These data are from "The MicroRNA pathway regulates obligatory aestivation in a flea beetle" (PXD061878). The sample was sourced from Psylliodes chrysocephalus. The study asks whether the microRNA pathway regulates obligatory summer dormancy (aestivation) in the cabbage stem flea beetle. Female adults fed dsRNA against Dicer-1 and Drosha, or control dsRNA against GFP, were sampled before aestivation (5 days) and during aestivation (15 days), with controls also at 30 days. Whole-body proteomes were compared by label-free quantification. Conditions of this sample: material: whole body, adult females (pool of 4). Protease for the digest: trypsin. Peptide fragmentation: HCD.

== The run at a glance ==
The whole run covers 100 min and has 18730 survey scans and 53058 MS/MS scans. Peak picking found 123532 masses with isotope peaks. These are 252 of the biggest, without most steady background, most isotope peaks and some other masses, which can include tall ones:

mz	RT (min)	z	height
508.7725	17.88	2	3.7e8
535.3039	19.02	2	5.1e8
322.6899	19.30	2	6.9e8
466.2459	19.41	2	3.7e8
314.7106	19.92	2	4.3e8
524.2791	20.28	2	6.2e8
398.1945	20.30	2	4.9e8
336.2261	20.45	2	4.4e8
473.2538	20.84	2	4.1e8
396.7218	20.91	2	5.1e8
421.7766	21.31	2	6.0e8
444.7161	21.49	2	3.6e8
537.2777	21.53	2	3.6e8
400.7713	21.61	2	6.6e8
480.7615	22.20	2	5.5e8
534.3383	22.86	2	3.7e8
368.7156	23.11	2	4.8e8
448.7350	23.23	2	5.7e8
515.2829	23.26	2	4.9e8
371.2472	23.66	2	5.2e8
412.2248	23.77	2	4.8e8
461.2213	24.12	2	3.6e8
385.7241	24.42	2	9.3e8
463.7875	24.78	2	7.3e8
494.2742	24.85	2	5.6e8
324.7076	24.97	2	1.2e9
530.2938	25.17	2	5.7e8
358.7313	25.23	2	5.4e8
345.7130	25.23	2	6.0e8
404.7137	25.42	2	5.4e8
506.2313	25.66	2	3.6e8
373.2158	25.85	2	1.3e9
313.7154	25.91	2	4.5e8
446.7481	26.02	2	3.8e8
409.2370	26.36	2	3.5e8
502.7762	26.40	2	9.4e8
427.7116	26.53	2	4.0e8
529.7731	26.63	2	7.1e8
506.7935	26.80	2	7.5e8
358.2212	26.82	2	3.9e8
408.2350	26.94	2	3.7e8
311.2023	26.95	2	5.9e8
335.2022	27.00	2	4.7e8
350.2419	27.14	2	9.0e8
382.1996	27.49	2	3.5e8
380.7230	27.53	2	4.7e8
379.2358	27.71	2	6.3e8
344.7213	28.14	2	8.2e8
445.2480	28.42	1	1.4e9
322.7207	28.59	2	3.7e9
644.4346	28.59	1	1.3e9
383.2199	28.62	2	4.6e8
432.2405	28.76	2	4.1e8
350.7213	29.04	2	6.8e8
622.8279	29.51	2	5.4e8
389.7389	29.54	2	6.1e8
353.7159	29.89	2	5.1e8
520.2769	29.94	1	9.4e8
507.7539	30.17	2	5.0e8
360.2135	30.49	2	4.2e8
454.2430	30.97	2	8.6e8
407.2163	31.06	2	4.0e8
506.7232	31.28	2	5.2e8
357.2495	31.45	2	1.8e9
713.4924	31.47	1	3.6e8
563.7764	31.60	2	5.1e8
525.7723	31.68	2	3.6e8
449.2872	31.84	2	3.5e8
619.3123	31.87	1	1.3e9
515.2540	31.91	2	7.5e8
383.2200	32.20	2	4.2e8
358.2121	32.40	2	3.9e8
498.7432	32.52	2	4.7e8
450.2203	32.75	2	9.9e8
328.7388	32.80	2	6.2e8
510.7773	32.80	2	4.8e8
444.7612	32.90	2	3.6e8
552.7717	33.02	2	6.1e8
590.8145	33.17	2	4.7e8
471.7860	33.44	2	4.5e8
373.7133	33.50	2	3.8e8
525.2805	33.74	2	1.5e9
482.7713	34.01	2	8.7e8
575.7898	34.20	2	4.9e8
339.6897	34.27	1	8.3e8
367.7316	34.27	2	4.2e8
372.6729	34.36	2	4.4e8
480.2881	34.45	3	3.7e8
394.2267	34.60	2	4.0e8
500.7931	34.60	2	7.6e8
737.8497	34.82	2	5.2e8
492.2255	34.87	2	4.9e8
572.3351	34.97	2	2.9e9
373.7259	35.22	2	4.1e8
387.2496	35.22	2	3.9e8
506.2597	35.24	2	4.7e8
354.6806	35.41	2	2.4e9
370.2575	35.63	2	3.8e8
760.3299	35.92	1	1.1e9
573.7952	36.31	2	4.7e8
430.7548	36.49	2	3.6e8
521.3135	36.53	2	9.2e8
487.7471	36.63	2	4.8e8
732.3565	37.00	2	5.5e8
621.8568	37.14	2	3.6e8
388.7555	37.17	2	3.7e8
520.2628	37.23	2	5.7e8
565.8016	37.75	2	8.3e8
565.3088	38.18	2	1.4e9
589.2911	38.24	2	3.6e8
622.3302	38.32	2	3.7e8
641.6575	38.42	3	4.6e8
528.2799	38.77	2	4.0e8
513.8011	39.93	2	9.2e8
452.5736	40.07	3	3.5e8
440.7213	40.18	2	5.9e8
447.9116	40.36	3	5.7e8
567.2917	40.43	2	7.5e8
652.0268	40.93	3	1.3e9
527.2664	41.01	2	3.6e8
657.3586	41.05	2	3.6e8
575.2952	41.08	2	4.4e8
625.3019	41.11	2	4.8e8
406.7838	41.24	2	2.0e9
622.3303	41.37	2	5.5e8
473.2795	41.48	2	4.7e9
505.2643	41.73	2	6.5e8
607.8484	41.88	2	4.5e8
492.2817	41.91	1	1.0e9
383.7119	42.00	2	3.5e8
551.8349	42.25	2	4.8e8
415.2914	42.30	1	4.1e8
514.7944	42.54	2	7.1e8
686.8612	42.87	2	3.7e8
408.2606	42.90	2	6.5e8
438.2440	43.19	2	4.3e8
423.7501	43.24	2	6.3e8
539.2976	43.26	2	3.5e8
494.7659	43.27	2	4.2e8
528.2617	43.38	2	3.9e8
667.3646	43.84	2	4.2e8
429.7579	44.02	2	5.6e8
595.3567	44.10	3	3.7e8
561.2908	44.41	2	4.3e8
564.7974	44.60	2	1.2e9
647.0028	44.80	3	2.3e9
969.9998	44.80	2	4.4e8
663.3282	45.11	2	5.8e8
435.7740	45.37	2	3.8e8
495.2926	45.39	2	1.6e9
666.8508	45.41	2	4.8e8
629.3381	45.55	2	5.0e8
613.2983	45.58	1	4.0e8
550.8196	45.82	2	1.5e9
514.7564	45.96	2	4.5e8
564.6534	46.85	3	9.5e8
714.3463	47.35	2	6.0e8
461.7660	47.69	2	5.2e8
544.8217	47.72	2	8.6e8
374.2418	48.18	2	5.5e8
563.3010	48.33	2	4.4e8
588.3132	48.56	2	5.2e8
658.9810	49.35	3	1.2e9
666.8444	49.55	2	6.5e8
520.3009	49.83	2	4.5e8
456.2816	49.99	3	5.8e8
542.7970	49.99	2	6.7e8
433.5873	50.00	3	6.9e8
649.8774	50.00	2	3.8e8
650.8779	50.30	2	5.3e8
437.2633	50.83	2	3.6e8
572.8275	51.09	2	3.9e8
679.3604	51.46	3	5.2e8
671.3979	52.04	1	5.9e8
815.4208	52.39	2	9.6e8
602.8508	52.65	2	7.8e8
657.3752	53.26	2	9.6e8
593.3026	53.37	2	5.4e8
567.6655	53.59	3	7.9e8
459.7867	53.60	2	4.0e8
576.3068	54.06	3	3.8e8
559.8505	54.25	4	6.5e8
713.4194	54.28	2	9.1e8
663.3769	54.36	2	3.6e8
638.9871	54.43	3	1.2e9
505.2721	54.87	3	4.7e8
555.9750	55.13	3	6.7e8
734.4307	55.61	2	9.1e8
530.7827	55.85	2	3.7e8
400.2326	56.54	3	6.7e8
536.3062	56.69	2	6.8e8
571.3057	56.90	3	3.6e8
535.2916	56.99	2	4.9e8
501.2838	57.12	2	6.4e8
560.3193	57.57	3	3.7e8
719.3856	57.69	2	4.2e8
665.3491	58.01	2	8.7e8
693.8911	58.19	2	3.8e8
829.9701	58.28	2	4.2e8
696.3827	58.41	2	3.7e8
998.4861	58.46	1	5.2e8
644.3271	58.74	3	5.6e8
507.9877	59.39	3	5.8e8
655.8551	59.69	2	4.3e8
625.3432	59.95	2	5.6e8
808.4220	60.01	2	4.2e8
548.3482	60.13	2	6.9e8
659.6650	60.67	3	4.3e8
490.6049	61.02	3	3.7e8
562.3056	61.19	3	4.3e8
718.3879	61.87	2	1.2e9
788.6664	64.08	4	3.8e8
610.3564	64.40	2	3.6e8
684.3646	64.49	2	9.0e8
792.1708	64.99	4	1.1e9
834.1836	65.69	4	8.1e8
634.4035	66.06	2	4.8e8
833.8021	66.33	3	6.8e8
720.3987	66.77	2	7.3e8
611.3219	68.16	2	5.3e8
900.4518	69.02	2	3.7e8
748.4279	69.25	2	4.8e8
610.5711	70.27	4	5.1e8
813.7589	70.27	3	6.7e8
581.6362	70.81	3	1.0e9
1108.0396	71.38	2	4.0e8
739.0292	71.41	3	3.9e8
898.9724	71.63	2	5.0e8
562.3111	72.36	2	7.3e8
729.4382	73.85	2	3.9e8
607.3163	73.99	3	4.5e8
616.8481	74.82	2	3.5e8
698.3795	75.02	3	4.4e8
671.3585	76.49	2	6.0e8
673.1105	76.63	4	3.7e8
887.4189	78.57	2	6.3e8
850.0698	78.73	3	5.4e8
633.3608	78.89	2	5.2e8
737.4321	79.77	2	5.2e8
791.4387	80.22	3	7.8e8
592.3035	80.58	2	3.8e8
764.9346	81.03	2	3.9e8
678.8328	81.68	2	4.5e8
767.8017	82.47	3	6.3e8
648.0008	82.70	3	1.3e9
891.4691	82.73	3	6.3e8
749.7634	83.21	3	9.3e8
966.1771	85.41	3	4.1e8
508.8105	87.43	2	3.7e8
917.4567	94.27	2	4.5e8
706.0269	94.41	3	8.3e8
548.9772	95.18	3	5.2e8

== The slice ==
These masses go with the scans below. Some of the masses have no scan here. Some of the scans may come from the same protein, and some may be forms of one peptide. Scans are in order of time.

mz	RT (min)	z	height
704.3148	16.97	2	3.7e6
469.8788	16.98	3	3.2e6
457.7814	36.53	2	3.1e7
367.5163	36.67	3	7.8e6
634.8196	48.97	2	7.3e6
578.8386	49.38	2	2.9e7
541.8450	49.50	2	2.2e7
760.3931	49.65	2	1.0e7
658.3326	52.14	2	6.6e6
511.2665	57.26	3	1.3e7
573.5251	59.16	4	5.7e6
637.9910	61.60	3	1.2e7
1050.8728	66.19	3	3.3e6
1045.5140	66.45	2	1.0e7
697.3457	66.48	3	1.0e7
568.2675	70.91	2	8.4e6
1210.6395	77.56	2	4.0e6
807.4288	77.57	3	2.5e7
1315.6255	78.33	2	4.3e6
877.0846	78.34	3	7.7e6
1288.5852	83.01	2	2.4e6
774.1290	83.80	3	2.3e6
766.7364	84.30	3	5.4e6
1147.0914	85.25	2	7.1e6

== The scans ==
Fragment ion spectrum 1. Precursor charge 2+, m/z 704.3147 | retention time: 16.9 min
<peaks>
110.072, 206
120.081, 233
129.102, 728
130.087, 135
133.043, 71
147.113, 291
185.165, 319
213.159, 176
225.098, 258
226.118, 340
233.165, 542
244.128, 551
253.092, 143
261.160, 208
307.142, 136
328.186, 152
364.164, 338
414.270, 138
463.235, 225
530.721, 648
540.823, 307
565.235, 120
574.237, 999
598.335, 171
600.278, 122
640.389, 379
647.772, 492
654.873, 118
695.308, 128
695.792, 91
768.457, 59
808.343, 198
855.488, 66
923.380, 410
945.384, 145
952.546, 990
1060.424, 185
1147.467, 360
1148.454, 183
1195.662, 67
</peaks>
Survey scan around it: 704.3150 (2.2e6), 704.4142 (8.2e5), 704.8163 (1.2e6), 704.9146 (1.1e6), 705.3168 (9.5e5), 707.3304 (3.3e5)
Matched peaks: [(574.237, "y10 2+"), (129.102, "y1-H2O"), (530.721, "y9 2+"), (233.165, "a2"), (647.772, "y11 2+"), (923.380, "y8"), (1147.467, "y10"), (364.164, "y3"), (147.113, "y1"), (225.098, "internal SH"), (120.081, "imm F"), (463.235, "y4"), (261.160, "b2"), (110.072, "imm H"), (808.343, "y7"), (1060.424, "y9"), (945.384, "b8"), (253.092, "internal HD"), (307.142, "y2"), (130.087, "y1-NH3"), (695.308, "parent-H2O 2+"), (600.278, "b5"), (565.235, "y10-H2O 2+"), (695.792, "parent-NH3 2+"), (133.043, "imm C(cam)")]
Candidate: IFSHDSEEVGC(+57.02)K, 99%
Source protein: S-formylglutathione hydrolase (PSYICH_LOCUS8679, A0A9P0D085)

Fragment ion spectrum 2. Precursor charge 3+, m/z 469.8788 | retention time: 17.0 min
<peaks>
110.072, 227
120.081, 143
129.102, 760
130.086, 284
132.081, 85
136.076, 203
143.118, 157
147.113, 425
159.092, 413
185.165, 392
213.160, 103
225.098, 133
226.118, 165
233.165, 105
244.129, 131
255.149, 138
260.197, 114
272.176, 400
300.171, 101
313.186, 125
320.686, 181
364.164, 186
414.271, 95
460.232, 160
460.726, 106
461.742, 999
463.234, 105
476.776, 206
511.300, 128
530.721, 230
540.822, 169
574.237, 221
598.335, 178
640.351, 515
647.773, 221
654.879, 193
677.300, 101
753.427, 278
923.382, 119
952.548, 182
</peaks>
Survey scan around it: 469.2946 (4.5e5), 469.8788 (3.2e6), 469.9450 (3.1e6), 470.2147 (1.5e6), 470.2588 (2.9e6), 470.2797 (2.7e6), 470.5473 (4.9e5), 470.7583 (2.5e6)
The same neutral mass as scan 1, at another charge and at about the same time. The peaks in common include scan 1's y1, y3, y4, y8, y9 2+, y10 2+ and y11 2+.
Matched peaks: [(129.102, "y1-H2O"), (147.113, "y1"), (130.086, "y1-NH3"), (530.721, "y9 2+"), (110.072, "imm H"), (574.237, "y10 2+"), (647.773, "y11 2+"), (364.164, "y3"), (120.081, "imm F"), (923.382, "y8"), (233.165, "a2"), (463.234, "y4")]
Candidate: IFSHDSEEVGC(+57.02)K, 99%
Source protein: S-formylglutathione hydrolase (PSYICH_LOCUS8679, A0A9P0D085)

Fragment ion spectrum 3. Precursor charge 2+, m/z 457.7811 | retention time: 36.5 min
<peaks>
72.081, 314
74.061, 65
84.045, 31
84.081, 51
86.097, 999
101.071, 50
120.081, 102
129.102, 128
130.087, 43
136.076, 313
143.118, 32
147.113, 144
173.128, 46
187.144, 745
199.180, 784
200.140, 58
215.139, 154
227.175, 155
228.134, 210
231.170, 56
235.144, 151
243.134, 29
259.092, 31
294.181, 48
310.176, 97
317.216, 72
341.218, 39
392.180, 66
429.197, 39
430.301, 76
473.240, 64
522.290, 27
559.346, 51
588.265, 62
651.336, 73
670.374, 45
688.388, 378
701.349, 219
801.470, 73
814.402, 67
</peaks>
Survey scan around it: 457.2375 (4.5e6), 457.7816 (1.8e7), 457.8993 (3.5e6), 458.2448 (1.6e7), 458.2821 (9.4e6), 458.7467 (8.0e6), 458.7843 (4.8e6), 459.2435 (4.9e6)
Matched peaks: [(86.097, "imm L/I"), (199.180, "a2"), (688.388, "y6"), (227.175, "b2"), (215.139, "internal IE-CO"), (147.113, "y1"), (129.102, "y1-H2O"), (430.301, "y4"), (801.470, "y7"), (317.216, "y3"), (84.081, "imm K-NH3"), (559.346, "y5"), (670.374, "y6-H2O"), (130.087, "y1-NH3"), (429.197, "internal EEIG"), (84.045, "imm E-H2O"), (259.092, "internal EE"), (243.134, "internal IE")]
Candidate: LIEEIGLK, 99%
Source protein: ACB domain-containing protein (PSYICH_LOCUS14509, A0A9P0D8F3)

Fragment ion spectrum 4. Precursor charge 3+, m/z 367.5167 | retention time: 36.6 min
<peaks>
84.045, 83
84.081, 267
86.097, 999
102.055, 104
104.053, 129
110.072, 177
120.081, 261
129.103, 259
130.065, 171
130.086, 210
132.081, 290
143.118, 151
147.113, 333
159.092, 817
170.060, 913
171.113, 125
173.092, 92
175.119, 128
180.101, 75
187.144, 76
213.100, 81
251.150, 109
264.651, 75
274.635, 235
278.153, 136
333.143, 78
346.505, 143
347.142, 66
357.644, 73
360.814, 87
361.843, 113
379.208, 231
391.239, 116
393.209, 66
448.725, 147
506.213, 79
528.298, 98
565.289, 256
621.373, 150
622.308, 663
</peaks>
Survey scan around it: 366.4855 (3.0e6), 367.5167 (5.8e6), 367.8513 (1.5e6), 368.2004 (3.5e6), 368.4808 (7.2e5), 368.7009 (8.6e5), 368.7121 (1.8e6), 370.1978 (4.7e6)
Matched peaks: [(86.097, "imm L/I"), (159.092, "imm W"), (147.113, "y1"), (84.081, "imm K-NH3"), (129.103, "y1-H2O"), (130.086, "y1-NH3"), (110.072, "imm H"), (448.725, "y7-H2O 2+"), (278.153, "y2"), (104.053, "imm M"), (391.239, "y3"), (361.843, "parent-NH3 3+"), (102.055, "imm E"), (528.298, "y4"), (84.045, "imm E-H2O"), (264.651, "y4 2+"), (393.209, "y6 2+")]
Candidate: WEAWHLMK, 99%
Source protein: ACB domain-containing protein (PSYICH_LOCUS14509, A0A9P0D8F3)

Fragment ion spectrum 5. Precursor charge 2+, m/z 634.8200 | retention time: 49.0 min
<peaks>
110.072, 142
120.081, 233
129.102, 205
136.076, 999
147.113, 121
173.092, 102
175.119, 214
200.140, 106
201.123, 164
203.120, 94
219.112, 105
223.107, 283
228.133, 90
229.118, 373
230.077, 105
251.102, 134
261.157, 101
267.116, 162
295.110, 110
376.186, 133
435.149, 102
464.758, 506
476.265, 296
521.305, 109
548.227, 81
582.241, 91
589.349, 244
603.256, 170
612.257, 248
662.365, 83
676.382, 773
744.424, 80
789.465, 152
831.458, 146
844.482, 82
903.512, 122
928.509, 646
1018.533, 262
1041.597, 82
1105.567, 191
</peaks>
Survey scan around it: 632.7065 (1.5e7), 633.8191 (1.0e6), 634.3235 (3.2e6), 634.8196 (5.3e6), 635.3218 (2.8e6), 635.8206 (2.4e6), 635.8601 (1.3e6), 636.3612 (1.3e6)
Matched peaks: [(136.076, "imm Y"), (676.382, "y6"), (476.265, "y4"), (223.107, "a2"), (1018.533, "y9"), (589.349, "y5"), (175.119, "y1"), (1105.567, "y10"), (201.123, "internal LS"), (789.465, "y7"), (251.102, "b2"), (903.512, "y8"), (200.140, "internal NL-CO"), (230.077, "internal DN"), (228.133, "internal NL")]
Candidate: YSDNLSLGMLR, 99%
Source protein: Transmembrane 9 superfamily member (PSYICH_LOCUS4068, A0A9P0CN25)
Further peaks fit a co-eluting peptide: IDIPSGAILENK, 2+, precursor 635.36. Ions: y1 147.113, b2 229.118, y2 261.157, y7 744.424, y8 831.458, y9 928.509, y10 1041.597

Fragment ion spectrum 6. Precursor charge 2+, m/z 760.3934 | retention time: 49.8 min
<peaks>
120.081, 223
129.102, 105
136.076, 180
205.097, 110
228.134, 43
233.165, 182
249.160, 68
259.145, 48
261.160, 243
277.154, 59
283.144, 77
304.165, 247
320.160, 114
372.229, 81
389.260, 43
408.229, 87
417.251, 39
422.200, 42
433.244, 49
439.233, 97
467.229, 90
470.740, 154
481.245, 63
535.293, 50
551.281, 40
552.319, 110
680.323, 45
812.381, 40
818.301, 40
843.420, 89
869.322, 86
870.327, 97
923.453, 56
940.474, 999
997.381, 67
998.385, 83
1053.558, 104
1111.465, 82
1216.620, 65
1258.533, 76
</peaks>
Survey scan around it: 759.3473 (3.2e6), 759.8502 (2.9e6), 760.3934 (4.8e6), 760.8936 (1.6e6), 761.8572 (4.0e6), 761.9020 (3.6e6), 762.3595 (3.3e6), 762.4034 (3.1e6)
Matched peaks: [(940.474, "y8"), (304.165, "b3"), (120.081, "imm F"), (136.076, "imm Y"), (470.740, "y8 2+"), (320.160, "internal GVY"), (205.097, "b2"), (129.102, "y1-H2O"), (1053.558, "y9"), (439.233, "a4"), (467.229, "b4"), (843.420, "y7"), (249.160, "internal YL-CO"), (1216.620, "y10"), (277.154, "internal YL"), (923.453, "y8-NH3"), (433.244, "internal GVYL"), (680.323, "internal PPQVEE"), (228.134, "internal QV"), (551.281, "internal PPQVE")]
Candidate: FGVYLPPQVEENK, 99%
Source protein: S-formylglutathione hydrolase (PSYICH_LOCUS8679, A0A9P0D085)

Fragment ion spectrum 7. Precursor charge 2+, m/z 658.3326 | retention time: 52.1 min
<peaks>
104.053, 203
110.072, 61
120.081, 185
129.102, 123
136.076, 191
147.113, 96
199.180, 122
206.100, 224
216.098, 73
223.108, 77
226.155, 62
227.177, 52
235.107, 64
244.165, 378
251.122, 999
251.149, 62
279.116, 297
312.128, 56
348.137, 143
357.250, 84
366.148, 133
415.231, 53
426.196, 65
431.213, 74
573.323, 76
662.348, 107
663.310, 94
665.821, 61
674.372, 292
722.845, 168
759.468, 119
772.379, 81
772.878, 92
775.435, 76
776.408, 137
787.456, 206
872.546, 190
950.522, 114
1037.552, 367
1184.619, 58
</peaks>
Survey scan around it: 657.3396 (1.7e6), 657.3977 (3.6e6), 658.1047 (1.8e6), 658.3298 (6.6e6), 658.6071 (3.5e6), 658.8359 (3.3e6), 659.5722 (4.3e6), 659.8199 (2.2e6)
Matched peaks: [(251.122, "a2"), (244.165, "y2"), (1037.552, "y9"), (279.116, "b2"), (674.372, "y6"), (787.456, "y7"), (104.053, "imm M"), (136.076, "imm Y"), (120.081, "imm F"), (348.137, "b3-H2O"), (366.148, "b3"), (129.102, "y1-H2O"), (950.522, "y8"), (147.113, "y1"), (357.250, "y3"), (573.323, "y5"), (431.213, "internal ITSE"), (235.107, "internal FS"), (226.155, "y2-H2O"), (1184.619, "y10")]
Candidate: MFSYITSELPK, 99%
Source protein: S-formylglutathione hydrolase (PSYICH_LOCUS8679, A0A9P0D085)

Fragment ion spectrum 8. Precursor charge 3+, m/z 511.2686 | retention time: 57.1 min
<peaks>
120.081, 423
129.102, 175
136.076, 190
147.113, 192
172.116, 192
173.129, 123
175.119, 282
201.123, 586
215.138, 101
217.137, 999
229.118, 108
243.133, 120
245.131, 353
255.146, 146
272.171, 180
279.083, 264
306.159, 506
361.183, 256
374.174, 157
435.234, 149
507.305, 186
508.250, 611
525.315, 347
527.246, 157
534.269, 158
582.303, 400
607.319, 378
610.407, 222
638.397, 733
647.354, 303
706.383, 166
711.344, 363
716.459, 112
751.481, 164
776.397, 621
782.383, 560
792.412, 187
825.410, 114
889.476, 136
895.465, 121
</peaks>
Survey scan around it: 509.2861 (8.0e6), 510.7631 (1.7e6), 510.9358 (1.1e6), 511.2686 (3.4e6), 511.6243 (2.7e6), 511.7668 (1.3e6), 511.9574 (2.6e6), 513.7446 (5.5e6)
Matched peaks: [(508.250, "y4"), (120.081, "imm F"), (607.319, "y5"), (175.119, "y1"), (361.183, "y3"), (706.383, "y6"), (527.246, "b5"), (825.410, "b8")]
Candidate: SPVENLGQVVFGER as its M+1 isotope, 90%
Source protein: Transmembrane 9 superfamily member (PSYICH_LOCUS4068, A0A9P0CN25)

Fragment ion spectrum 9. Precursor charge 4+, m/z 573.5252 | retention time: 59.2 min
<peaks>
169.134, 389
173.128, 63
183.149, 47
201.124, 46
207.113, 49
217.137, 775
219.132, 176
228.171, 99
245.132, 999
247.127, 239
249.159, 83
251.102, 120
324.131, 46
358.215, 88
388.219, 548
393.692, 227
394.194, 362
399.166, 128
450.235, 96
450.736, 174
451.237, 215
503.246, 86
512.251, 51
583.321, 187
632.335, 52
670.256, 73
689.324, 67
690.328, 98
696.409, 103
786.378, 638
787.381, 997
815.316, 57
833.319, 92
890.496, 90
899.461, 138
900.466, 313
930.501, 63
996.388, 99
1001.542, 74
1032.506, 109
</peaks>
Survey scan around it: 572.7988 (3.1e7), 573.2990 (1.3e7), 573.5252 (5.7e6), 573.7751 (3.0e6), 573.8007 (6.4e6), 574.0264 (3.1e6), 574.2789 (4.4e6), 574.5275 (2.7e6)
Matched peaks: [(583.321, "y5"), (696.409, "y6"), (996.388, "b8-H2O"), (833.319, "b7-H2O"), (1001.542, "y9"), (670.256, "b6-H2O"), (930.501, "y8")]
Candidate: EGYNHSYYYIASFIGEHIK, 60% / none of these, 40%
Source protein: S-formylglutathione hydrolase (PSYICH_LOCUS8679, A0A9P0D085), if the peptide is right
Further peaks fit a co-eluting peptide: IMLPWDPSGK, 2+, precursor 572.30. Ions: b2 245.132, b3 358.215, y4 388.219, y5 503.246, y6 689.324, y7 786.378, y8 899.461

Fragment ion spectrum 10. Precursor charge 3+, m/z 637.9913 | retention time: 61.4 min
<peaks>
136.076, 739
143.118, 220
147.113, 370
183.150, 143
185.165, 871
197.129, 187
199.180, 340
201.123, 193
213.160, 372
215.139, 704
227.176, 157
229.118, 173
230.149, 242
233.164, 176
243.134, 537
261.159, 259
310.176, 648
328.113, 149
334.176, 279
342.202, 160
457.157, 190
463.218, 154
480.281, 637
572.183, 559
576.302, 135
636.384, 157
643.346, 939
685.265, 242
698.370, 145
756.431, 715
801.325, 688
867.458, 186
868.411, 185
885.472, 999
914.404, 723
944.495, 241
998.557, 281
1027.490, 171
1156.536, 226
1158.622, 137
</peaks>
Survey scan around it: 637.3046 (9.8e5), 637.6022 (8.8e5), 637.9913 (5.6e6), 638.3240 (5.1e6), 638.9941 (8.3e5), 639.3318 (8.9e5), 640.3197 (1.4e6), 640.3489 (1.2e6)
Matched peaks: [(885.472, "y7"), (643.346, "y5"), (136.076, "imm Y"), (914.404, "b8"), (756.431, "y6"), (215.139, "internal LE-CO"), (801.325, "b7"), (310.176, "y2"), (480.281, "y4"), (572.183, "internal PDDED"), (243.134, "internal LE"), (147.113, "y1"), (199.180, "internal LL-CO"), (998.557, "y8"), (334.176, "internal IYG"), (230.149, "b2"), (685.265, "internal PDDEDL"), (1156.536, "b10"), (201.123, "internal DL-CO"), (457.157, "internal PDDE"), (867.458, "y7-H2O"), (229.118, "internal DL"), (1027.490, "b9"), (342.202, "internal DLL"), (227.176, "internal LL"), (463.218, "internal EIYG"), (328.113, "internal PDD")]
Candidate: TKPDDEDLLEIYGLYK, 99%
Source protein: ACB domain-containing protein (PSYICH_LOCUS14509, A0A9P0D8F3)

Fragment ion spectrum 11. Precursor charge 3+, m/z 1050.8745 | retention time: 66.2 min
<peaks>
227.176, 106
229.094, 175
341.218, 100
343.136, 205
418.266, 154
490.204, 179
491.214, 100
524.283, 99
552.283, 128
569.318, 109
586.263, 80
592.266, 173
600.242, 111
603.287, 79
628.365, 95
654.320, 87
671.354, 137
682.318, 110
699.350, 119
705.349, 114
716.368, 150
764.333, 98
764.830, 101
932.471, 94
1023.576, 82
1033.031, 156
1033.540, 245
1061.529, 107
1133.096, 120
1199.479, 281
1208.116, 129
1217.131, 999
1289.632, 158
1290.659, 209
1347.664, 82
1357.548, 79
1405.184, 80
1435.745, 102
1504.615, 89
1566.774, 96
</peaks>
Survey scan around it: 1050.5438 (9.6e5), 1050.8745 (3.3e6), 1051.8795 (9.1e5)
Matched peaks: [(1217.131, "y25 2+"), (1033.540, "y21 2+ 13C"), (1290.659, "y26 2+"), (343.136, "internal NNN"), (490.204, "internal NNNF"), (229.094, "internal NN"), (1033.031, "y21 2+"), (418.266, "y4"), (716.368, "b6"), (1208.116, "y25-H2O 2+"), (552.283, "b5-NH3"), (1133.096, "y23 2+"), (699.350, "b6-NH3"), (569.318, "y12-NH3 2+"), (227.176, "b2"), (1435.745, "y15"), (341.218, "b3"), (1566.774, "y16"), (1347.664, "y27 2+"), (1023.576, "y11")]
Candidate: LINNNFPAAEGLQSIMGHSMGGHGALISALK as its M+2 isotope, 90%
Source protein: S-formylglutathione hydrolase (PSYICH_LOCUS8679, A0A9P0D085)

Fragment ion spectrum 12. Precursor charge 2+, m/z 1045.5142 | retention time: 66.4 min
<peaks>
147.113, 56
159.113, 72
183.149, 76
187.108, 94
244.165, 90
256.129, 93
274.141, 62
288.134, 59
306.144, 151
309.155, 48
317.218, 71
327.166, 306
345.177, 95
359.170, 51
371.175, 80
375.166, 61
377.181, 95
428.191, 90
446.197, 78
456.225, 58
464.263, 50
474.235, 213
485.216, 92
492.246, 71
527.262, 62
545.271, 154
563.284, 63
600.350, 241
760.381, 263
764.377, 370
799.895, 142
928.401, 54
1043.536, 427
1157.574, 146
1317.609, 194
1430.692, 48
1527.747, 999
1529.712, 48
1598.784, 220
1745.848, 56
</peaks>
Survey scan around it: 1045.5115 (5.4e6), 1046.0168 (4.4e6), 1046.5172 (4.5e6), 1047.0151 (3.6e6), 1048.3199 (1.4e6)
Matched peaks: [(1527.747, "y13"), (1043.536, "y9"), (764.377, "y13 2+"), (327.166, "b4-H2O"), (760.381, "y6"), (600.350, "y5"), (1598.784, "y14"), (474.235, "b5-H2O"), (1317.609, "y11"), (545.271, "b6-H2O"), (306.144, "internal SAF"), (1157.574, "y10"), (799.895, "y14 2+"), (377.181, "internal SAFA"), (345.177, "b4"), (187.108, "b2"), (256.129, "b3-H2O"), (485.216, "internal PIC(+57.02)N"), (371.175, "internal PIC(+57.02)"), (159.113, "a2"), (492.246, "b5"), (317.218, "y3"), (563.284, "b6"), (274.141, "b3"), (288.134, "internal SAF-H2O"), (147.113, "y1"), (1745.848, "y15"), (1430.692, "y12")]
Candidate: SVSAFAPIC(+57.02)NPSVC(+57.02)PWGIK, 99%
Source protein: S-formylglutathione hydrolase (PSYICH_LOCUS8679, A0A9P0D085)

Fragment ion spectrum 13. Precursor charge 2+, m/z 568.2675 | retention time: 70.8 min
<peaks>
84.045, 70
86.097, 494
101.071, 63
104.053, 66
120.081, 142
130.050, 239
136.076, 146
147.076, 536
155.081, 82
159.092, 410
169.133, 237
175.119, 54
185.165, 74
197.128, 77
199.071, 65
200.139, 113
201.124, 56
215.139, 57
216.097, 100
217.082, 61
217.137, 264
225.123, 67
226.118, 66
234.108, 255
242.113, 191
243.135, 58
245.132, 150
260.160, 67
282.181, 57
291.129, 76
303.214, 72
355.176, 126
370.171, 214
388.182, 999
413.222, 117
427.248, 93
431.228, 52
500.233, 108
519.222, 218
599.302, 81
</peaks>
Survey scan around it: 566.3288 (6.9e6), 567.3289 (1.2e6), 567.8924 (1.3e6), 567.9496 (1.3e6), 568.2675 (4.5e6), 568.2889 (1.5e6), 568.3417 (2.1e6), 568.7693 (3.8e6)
Matched peaks: none made
Candidate: unassigned

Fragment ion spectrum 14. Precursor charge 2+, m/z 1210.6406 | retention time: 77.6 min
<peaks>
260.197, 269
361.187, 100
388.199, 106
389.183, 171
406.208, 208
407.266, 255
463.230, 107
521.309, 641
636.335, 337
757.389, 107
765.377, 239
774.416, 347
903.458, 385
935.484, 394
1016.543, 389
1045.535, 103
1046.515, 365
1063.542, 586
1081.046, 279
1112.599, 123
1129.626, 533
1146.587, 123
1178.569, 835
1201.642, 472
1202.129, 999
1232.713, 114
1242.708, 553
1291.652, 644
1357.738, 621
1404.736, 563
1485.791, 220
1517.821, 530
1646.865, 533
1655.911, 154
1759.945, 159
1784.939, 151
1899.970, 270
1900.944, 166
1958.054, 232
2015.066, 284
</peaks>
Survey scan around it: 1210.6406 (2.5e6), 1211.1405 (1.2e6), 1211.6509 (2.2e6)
Matched peaks: [(1202.129, "parent-NH3 2+"), (1178.569, "y10"), (1291.652, "y11"), (521.309, "y4"), (1357.738, "b12"), (1063.542, "y9"), (1404.736, "y12"), (1242.708, "b11"), (1129.626, "b10"), (1646.865, "y14"), (1517.821, "y13"), (1201.642, "parent-H2O 2+"), (935.484, "y8"), (1016.543, "b9"), (903.458, "b8"), (1046.515, "y9-NH3"), (774.416, "b7"), (636.335, "y5"), (2015.066, "y18"), (1081.046, "b19 2+"), (1899.970, "b17"), (260.197, "y2"), (407.266, "y3"), (765.377, "y6"), (1958.054, "y17"), (1485.791, "b13"), (406.208, "b3"), (389.183, "b3-NH3"), (1759.945, "y15"), (1655.911, "b15"), (1784.939, "b16"), (1112.599, "b10-NH3"), (1146.587, "y20 2+"), (757.389, "b7-NH3"), (463.230, "b4"), (388.199, "b3-H2O"), (1045.535, "y9-H2O")]
Candidate: KYNGPTLELLIDQGLEDNFLK, 99%
Source protein: S-formylglutathione hydrolase (PSYICH_LOCUS8679, A0A9P0D085)

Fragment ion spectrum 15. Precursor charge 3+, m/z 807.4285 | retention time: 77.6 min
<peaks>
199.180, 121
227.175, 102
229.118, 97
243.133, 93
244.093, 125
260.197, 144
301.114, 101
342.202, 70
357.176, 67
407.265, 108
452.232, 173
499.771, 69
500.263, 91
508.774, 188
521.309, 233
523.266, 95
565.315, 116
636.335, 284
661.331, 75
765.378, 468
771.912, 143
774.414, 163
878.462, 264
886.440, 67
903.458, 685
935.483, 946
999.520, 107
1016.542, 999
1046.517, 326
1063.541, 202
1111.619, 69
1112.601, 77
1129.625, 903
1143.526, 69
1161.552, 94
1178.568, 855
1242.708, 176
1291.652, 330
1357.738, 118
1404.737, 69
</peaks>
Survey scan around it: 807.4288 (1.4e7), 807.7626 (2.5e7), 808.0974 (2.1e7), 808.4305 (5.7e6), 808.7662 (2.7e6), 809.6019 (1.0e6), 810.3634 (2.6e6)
Same neutral mass as scan 14, at another charge and at about the same time. Shared peaks include that scan's y4, y5, y6, y8, y9, y10, y11 and y12.
Matched peaks: [(1016.542, "b9"), (935.483, "y8"), (1129.625, "b10"), (1178.568, "y10"), (903.458, "b8"), (765.378, "y6"), (1291.652, "y11"), (1046.517, "y9-NH3"), (636.335, "y5"), (878.462, "y7"), (521.309, "y4"), (1063.541, "y9"), (508.774, "b9 2+"), (1242.708, "b11"), (452.232, "b8 2+"), (774.414, "b7"), (260.197, "y2"), (771.912, "b14 2+"), (244.093, "internal DQ"), (199.180, "internal LL-CO"), (1357.738, "b12"), (565.315, "b10 2+"), (407.265, "y3"), (999.520, "b9-NH3"), (227.175, "internal LL"), (301.114, "internal DQG"), (229.118, "internal ID"), (523.266, "y9-H2O 2+"), (1161.552, "y10-NH3"), (243.133, "internal LE"), (500.263, "b9-NH3 2+"), (1112.601, "b10-NH3"), (661.331, "b6"), (342.202, "internal LID"), (1111.619, "b10-H2O"), (499.771, "b9-H2O 2+"), (1404.737, "y12"), (357.176, "internal IDQ")]
Candidate: KYNGPTLELLIDQGLEDNFLK, 99%
Source protein: S-formylglutathione hydrolase (PSYICH_LOCUS8679, A0A9P0D085)

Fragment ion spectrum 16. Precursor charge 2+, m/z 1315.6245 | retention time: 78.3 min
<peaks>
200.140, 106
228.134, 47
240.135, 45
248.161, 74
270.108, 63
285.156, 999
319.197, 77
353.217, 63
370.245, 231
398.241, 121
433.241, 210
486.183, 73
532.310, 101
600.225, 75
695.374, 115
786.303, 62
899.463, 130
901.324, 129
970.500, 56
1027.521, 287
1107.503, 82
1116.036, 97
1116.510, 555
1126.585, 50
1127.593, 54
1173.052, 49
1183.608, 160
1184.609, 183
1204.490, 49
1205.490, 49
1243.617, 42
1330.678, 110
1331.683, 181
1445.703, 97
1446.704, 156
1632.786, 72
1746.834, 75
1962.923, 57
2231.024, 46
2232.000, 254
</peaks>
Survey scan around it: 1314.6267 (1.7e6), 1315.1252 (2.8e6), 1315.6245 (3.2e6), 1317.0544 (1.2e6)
Matched peaks: [(285.156, "b3"), (1116.510, "y21 2+"), (1027.521, "y10"), (2232.000, "y21"), (370.245, "a4"), (433.241, "y4"), (1184.609, "y12 13C"), (1331.683, "y13 13C"), (1183.608, "y12"), (1446.704, "y14 13C"), (899.463, "y8"), (398.241, "b4"), (695.374, "y6"), (1330.678, "y13"), (200.140, "internal LN-CO"), (532.310, "y5"), (1445.703, "y14"), (1107.503, "y21-H2O 2+"), (319.197, "y3"), (248.161, "y2"), (486.183, "internal PGDSE"), (270.108, "internal PGD"), (970.500, "y9"), (1127.593, "y11 13C"), (1126.585, "y11"), (1173.052, "y22 2+"), (228.134, "internal LN")]
Candidate: GLNIPGDSEN(+0.98)WDFGVGAGFYVNATK as its M+1 isotope, 85% / none of these, 15%
Source protein: S-formylglutathione hydrolase (PSYICH_LOCUS8679, A0A9P0D085)

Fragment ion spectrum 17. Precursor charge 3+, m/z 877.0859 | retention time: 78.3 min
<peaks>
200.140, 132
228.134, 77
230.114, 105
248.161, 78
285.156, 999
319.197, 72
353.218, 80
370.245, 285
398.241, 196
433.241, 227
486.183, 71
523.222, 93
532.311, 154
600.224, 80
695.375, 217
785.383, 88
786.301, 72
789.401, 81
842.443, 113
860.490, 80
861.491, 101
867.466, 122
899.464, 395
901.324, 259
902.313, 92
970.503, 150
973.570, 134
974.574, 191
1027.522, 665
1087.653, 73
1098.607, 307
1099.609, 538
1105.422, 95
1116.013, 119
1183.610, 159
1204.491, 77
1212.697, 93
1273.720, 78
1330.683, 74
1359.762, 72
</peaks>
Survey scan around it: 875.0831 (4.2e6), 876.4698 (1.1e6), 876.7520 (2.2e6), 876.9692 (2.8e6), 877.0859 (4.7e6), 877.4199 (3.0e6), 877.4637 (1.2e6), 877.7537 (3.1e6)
Matched peaks: [(285.156, "b3"), (1027.522, "y10"), (899.464, "y8"), (370.245, "a4"), (433.241, "y4"), (695.375, "y6"), (398.241, "b4"), (1183.610, "y12"), (532.311, "y5"), (970.503, "y9"), (200.140, "internal LN-CO"), (1116.013, "y21 2+"), (842.443, "y7"), (600.224, "internal PGDSEN"), (248.161, "y2"), (228.134, "internal LN"), (1330.683, "y13"), (319.197, "y3"), (486.183, "internal PGDSE")]
Candidate: GLNIPGDSENWDFGVGAGFYVNATK as its M+1 isotope, 99%
Source protein: S-formylglutathione hydrolase (PSYICH_LOCUS8679, A0A9P0D085)

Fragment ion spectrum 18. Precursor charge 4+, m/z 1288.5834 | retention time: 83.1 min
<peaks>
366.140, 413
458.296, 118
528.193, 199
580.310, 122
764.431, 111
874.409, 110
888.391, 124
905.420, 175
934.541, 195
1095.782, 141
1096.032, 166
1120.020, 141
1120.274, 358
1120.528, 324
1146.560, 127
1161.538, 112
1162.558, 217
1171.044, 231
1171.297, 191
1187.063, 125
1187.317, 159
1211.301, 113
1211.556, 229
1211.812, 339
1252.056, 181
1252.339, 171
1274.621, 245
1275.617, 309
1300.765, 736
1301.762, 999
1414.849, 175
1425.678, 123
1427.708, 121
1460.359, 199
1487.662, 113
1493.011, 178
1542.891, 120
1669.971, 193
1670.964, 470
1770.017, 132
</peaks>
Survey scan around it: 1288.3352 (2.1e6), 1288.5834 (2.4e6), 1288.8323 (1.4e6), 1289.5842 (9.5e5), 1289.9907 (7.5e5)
Matched peaks: none made
Candidate: no reliable match

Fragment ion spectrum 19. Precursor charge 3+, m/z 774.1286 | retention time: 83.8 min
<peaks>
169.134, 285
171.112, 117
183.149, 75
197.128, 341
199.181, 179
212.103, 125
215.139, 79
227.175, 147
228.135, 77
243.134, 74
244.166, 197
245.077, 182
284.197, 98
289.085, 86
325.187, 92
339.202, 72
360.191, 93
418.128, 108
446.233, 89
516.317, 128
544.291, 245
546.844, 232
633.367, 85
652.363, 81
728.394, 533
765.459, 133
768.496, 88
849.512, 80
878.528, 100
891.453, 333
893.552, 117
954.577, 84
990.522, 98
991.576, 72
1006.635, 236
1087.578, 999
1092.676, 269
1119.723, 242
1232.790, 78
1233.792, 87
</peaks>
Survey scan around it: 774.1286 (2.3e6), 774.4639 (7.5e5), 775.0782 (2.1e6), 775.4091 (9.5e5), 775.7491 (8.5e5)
Matched peaks: [(1087.578, "y9"), (728.394, "y6"), (197.128, "internal PV"), (891.453, "y7"), (169.134, "internal PV-CO"), (544.291, "y9 2+"), (1119.723, "b10"), (1006.635, "b9"), (199.181, "internal LL-CO"), (227.175, "internal LL"), (516.317, "y4"), (893.552, "b8"), (990.522, "y8"), (360.191, "internal PVY"), (446.233, "y7 2+"), (1233.792, "b11 13C"), (652.363, "internal PIQALE"), (215.139, "internal LE-CO"), (1232.790, "b11"), (243.134, "internal LE"), (339.202, "internal PIQ")]
Candidate: LKPIQALELLLPVYPDLEVR as its M+1 isotope, 90%
Source protein: Phosphatidylinositol-4-phosphate 3-kinase (PSYICH_LOCUS14168, A0A9P0DC79)

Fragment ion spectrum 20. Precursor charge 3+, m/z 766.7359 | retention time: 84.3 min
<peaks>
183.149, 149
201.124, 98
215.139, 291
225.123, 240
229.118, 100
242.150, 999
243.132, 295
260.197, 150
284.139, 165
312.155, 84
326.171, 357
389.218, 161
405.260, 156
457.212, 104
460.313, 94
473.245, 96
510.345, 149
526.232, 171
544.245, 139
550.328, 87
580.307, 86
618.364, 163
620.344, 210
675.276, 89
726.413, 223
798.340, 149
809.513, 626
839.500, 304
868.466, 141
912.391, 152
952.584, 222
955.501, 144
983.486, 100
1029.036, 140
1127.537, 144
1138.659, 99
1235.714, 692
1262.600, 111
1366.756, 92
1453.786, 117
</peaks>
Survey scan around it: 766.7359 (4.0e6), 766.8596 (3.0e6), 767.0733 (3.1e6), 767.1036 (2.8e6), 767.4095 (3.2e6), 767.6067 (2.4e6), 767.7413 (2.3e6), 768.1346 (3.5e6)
Matched peaks: [(242.150, "b2"), (1235.714, "y10"), (326.171, "internal PID"), (839.500, "y7"), (215.139, "internal LT"), (225.123, "b2-NH3"), (726.413, "y6"), (952.584, "y8"), (284.139, "internal PW"), (618.364, "y10 2+"), (389.218, "b3"), (260.197, "y2"), (510.345, "y4"), (955.501, "y16 2+"), (1029.036, "y17 2+"), (544.245, "internal PIDMS"), (1453.786, "y12"), (457.212, "internal PIDM"), (229.118, "internal ID"), (1138.659, "y9"), (201.124, "internal ID-CO"), (1366.756, "y11")]
Candidate: IQFPIDMSMPWILTDHILK, 99%
Source protein: Cytoplasmic FMR1-interacting protein (PSYICH_LOCUS4424, A0A9P0G818)

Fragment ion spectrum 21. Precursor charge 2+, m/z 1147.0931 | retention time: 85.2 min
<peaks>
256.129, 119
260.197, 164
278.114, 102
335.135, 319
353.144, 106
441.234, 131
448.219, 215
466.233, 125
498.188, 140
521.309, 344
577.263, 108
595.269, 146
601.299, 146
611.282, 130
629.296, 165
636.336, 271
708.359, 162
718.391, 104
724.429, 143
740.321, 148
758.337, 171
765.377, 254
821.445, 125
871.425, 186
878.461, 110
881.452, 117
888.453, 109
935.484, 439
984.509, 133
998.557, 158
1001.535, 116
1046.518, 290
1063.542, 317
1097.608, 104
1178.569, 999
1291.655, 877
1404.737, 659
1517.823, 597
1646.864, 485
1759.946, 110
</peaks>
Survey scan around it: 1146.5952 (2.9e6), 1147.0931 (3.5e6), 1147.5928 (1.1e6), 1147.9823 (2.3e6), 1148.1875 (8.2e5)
Matched peaks: [(1178.569, "y10"), (1291.655, "y11"), (1404.737, "y12"), (1517.823, "y13"), (1646.864, "y14"), (935.484, "y8"), (521.309, "y4"), (335.135, "b3"), (1063.542, "y9"), (1046.518, "y9-NH3"), (636.336, "y5"), (765.377, "y6"), (871.425, "b8-NH3"), (758.337, "b7-NH3"), (629.296, "b6-NH3"), (260.197, "y2"), (984.509, "b9-NH3"), (441.234, "internal PTLE"), (256.129, "internal GPT"), (1001.535, "b9"), (878.461, "y7"), (1759.946, "y15"), (888.453, "b8"), (278.114, "b2")]
Candidate: YNGPTLELLIDQGLEDNFLK as its M+1 isotope, 99%
Source protein: S-formylglutathione hydrolase (PSYICH_LOCUS8679, A0A9P0D085)

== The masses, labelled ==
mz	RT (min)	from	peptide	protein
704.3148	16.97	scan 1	IFSHDSEEVGC(+57.02)K	S-formylglutathione hydrolase (A0A9P0D085)
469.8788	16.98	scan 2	IFSHDSEEVGC(+57.02)K	S-formylglutathione hydrolase (A0A9P0D085)
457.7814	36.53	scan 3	LIEEIGLK	ACB domain-containing protein (A0A9P0D8F3)
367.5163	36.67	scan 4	WEAWHLMK	ACB domain-containing protein (A0A9P0D8F3)
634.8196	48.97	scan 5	YSDNLSLGMLR	Transmembrane 9 superfamily member (A0A9P0CN25)
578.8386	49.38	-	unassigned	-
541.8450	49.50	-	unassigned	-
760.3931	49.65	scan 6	FGVYLPPQVEENK	S-formylglutathione hydrolase (A0A9P0D085)
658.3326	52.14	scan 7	MFSYITSELPK	S-formylglutathione hydrolase (A0A9P0D085)
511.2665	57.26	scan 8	SPVENLGQVVFGER as its M+1 isotope	Transmembrane 9 superfamily member (A0A9P0CN25)
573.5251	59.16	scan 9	EGYNHSYYYIASFIGEHIK (uncertain)	S-formylglutathione hydrolase (A0A9P0D085), if the peptide is right
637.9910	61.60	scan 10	TKPDDEDLLEIYGLYK	ACB domain-containing protein (A0A9P0D8F3)
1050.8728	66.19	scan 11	LINNNFPAAEGLQSIMGHSMGGHGALISALK as its M+2 isotope	S-formylglutathione hydrolase (A0A9P0D085)
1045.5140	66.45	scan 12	SVSAFAPIC(+57.02)NPSVC(+57.02)PWGIK	S-formylglutathione hydrolase (A0A9P0D085)
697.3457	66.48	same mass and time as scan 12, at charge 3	SVSAFAPIC(+57.02)NPSVC(+57.02)PWGIK	S-formylglutathione hydrolase (A0A9P0D085)
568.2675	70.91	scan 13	unassigned	-
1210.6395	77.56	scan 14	KYNGPTLELLIDQGLEDNFLK	S-formylglutathione hydrolase (A0A9P0D085)
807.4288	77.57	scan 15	KYNGPTLELLIDQGLEDNFLK	S-formylglutathione hydrolase (A0A9P0D085)
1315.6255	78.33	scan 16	GLNIPGDSEN(+0.98)WDFGVGAGFYVNATK as its M+1 isotope	S-formylglutathione hydrolase (A0A9P0D085)
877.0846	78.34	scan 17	GLNIPGDSENWDFGVGAGFYVNATK as its M+1 isotope	S-formylglutathione hydrolase (A0A9P0D085)
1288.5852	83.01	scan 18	unassigned	-
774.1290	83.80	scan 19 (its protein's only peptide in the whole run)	LKPIQALELLLPVYPDLEVR as its M+1 isotope	Phosphatidylinositol-4-phosphate 3-kinase (A0A9P0DC79) (rests on one peptide)
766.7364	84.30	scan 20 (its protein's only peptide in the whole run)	IQFPIDMSMPWILTDHILK	Cytoplasmic FMR1-interacting protein (A0A9P0G818) (rests on one peptide)
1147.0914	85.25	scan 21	YNGPTLELLIDQGLEDNFLK as its M+1 isotope	S-formylglutathione hydrolase (A0A9P0D085)

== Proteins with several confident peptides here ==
- Scans 1, 2, 6, 7, 11, 12, 14, 15, 16, 17 and 21: 8 peptides of S-formylglutathione hydrolase (PSYICH_LOCUS8679, A0A9P0D085). These scans cover residues 18-29, 32-44, 88-112, 121-162, 169-187 and 212-232 of its 287 residues. Scan 9 may belong here too.
- Scans 3, 4 and 10: 3 peptides of ACB domain-containing protein (PSYICH_LOCUS14509, A0A9P0D8F3). These scans cover residues 19-34, 59-66 and 84-91 of its 91 residues.
- Scans 5 and 8: 2 peptides of Transmembrane 9 superfamily member (PSYICH_LOCUS4068, A0A9P0CN25). These scans cover residues 74-87 and 116-126 of its 647 residues.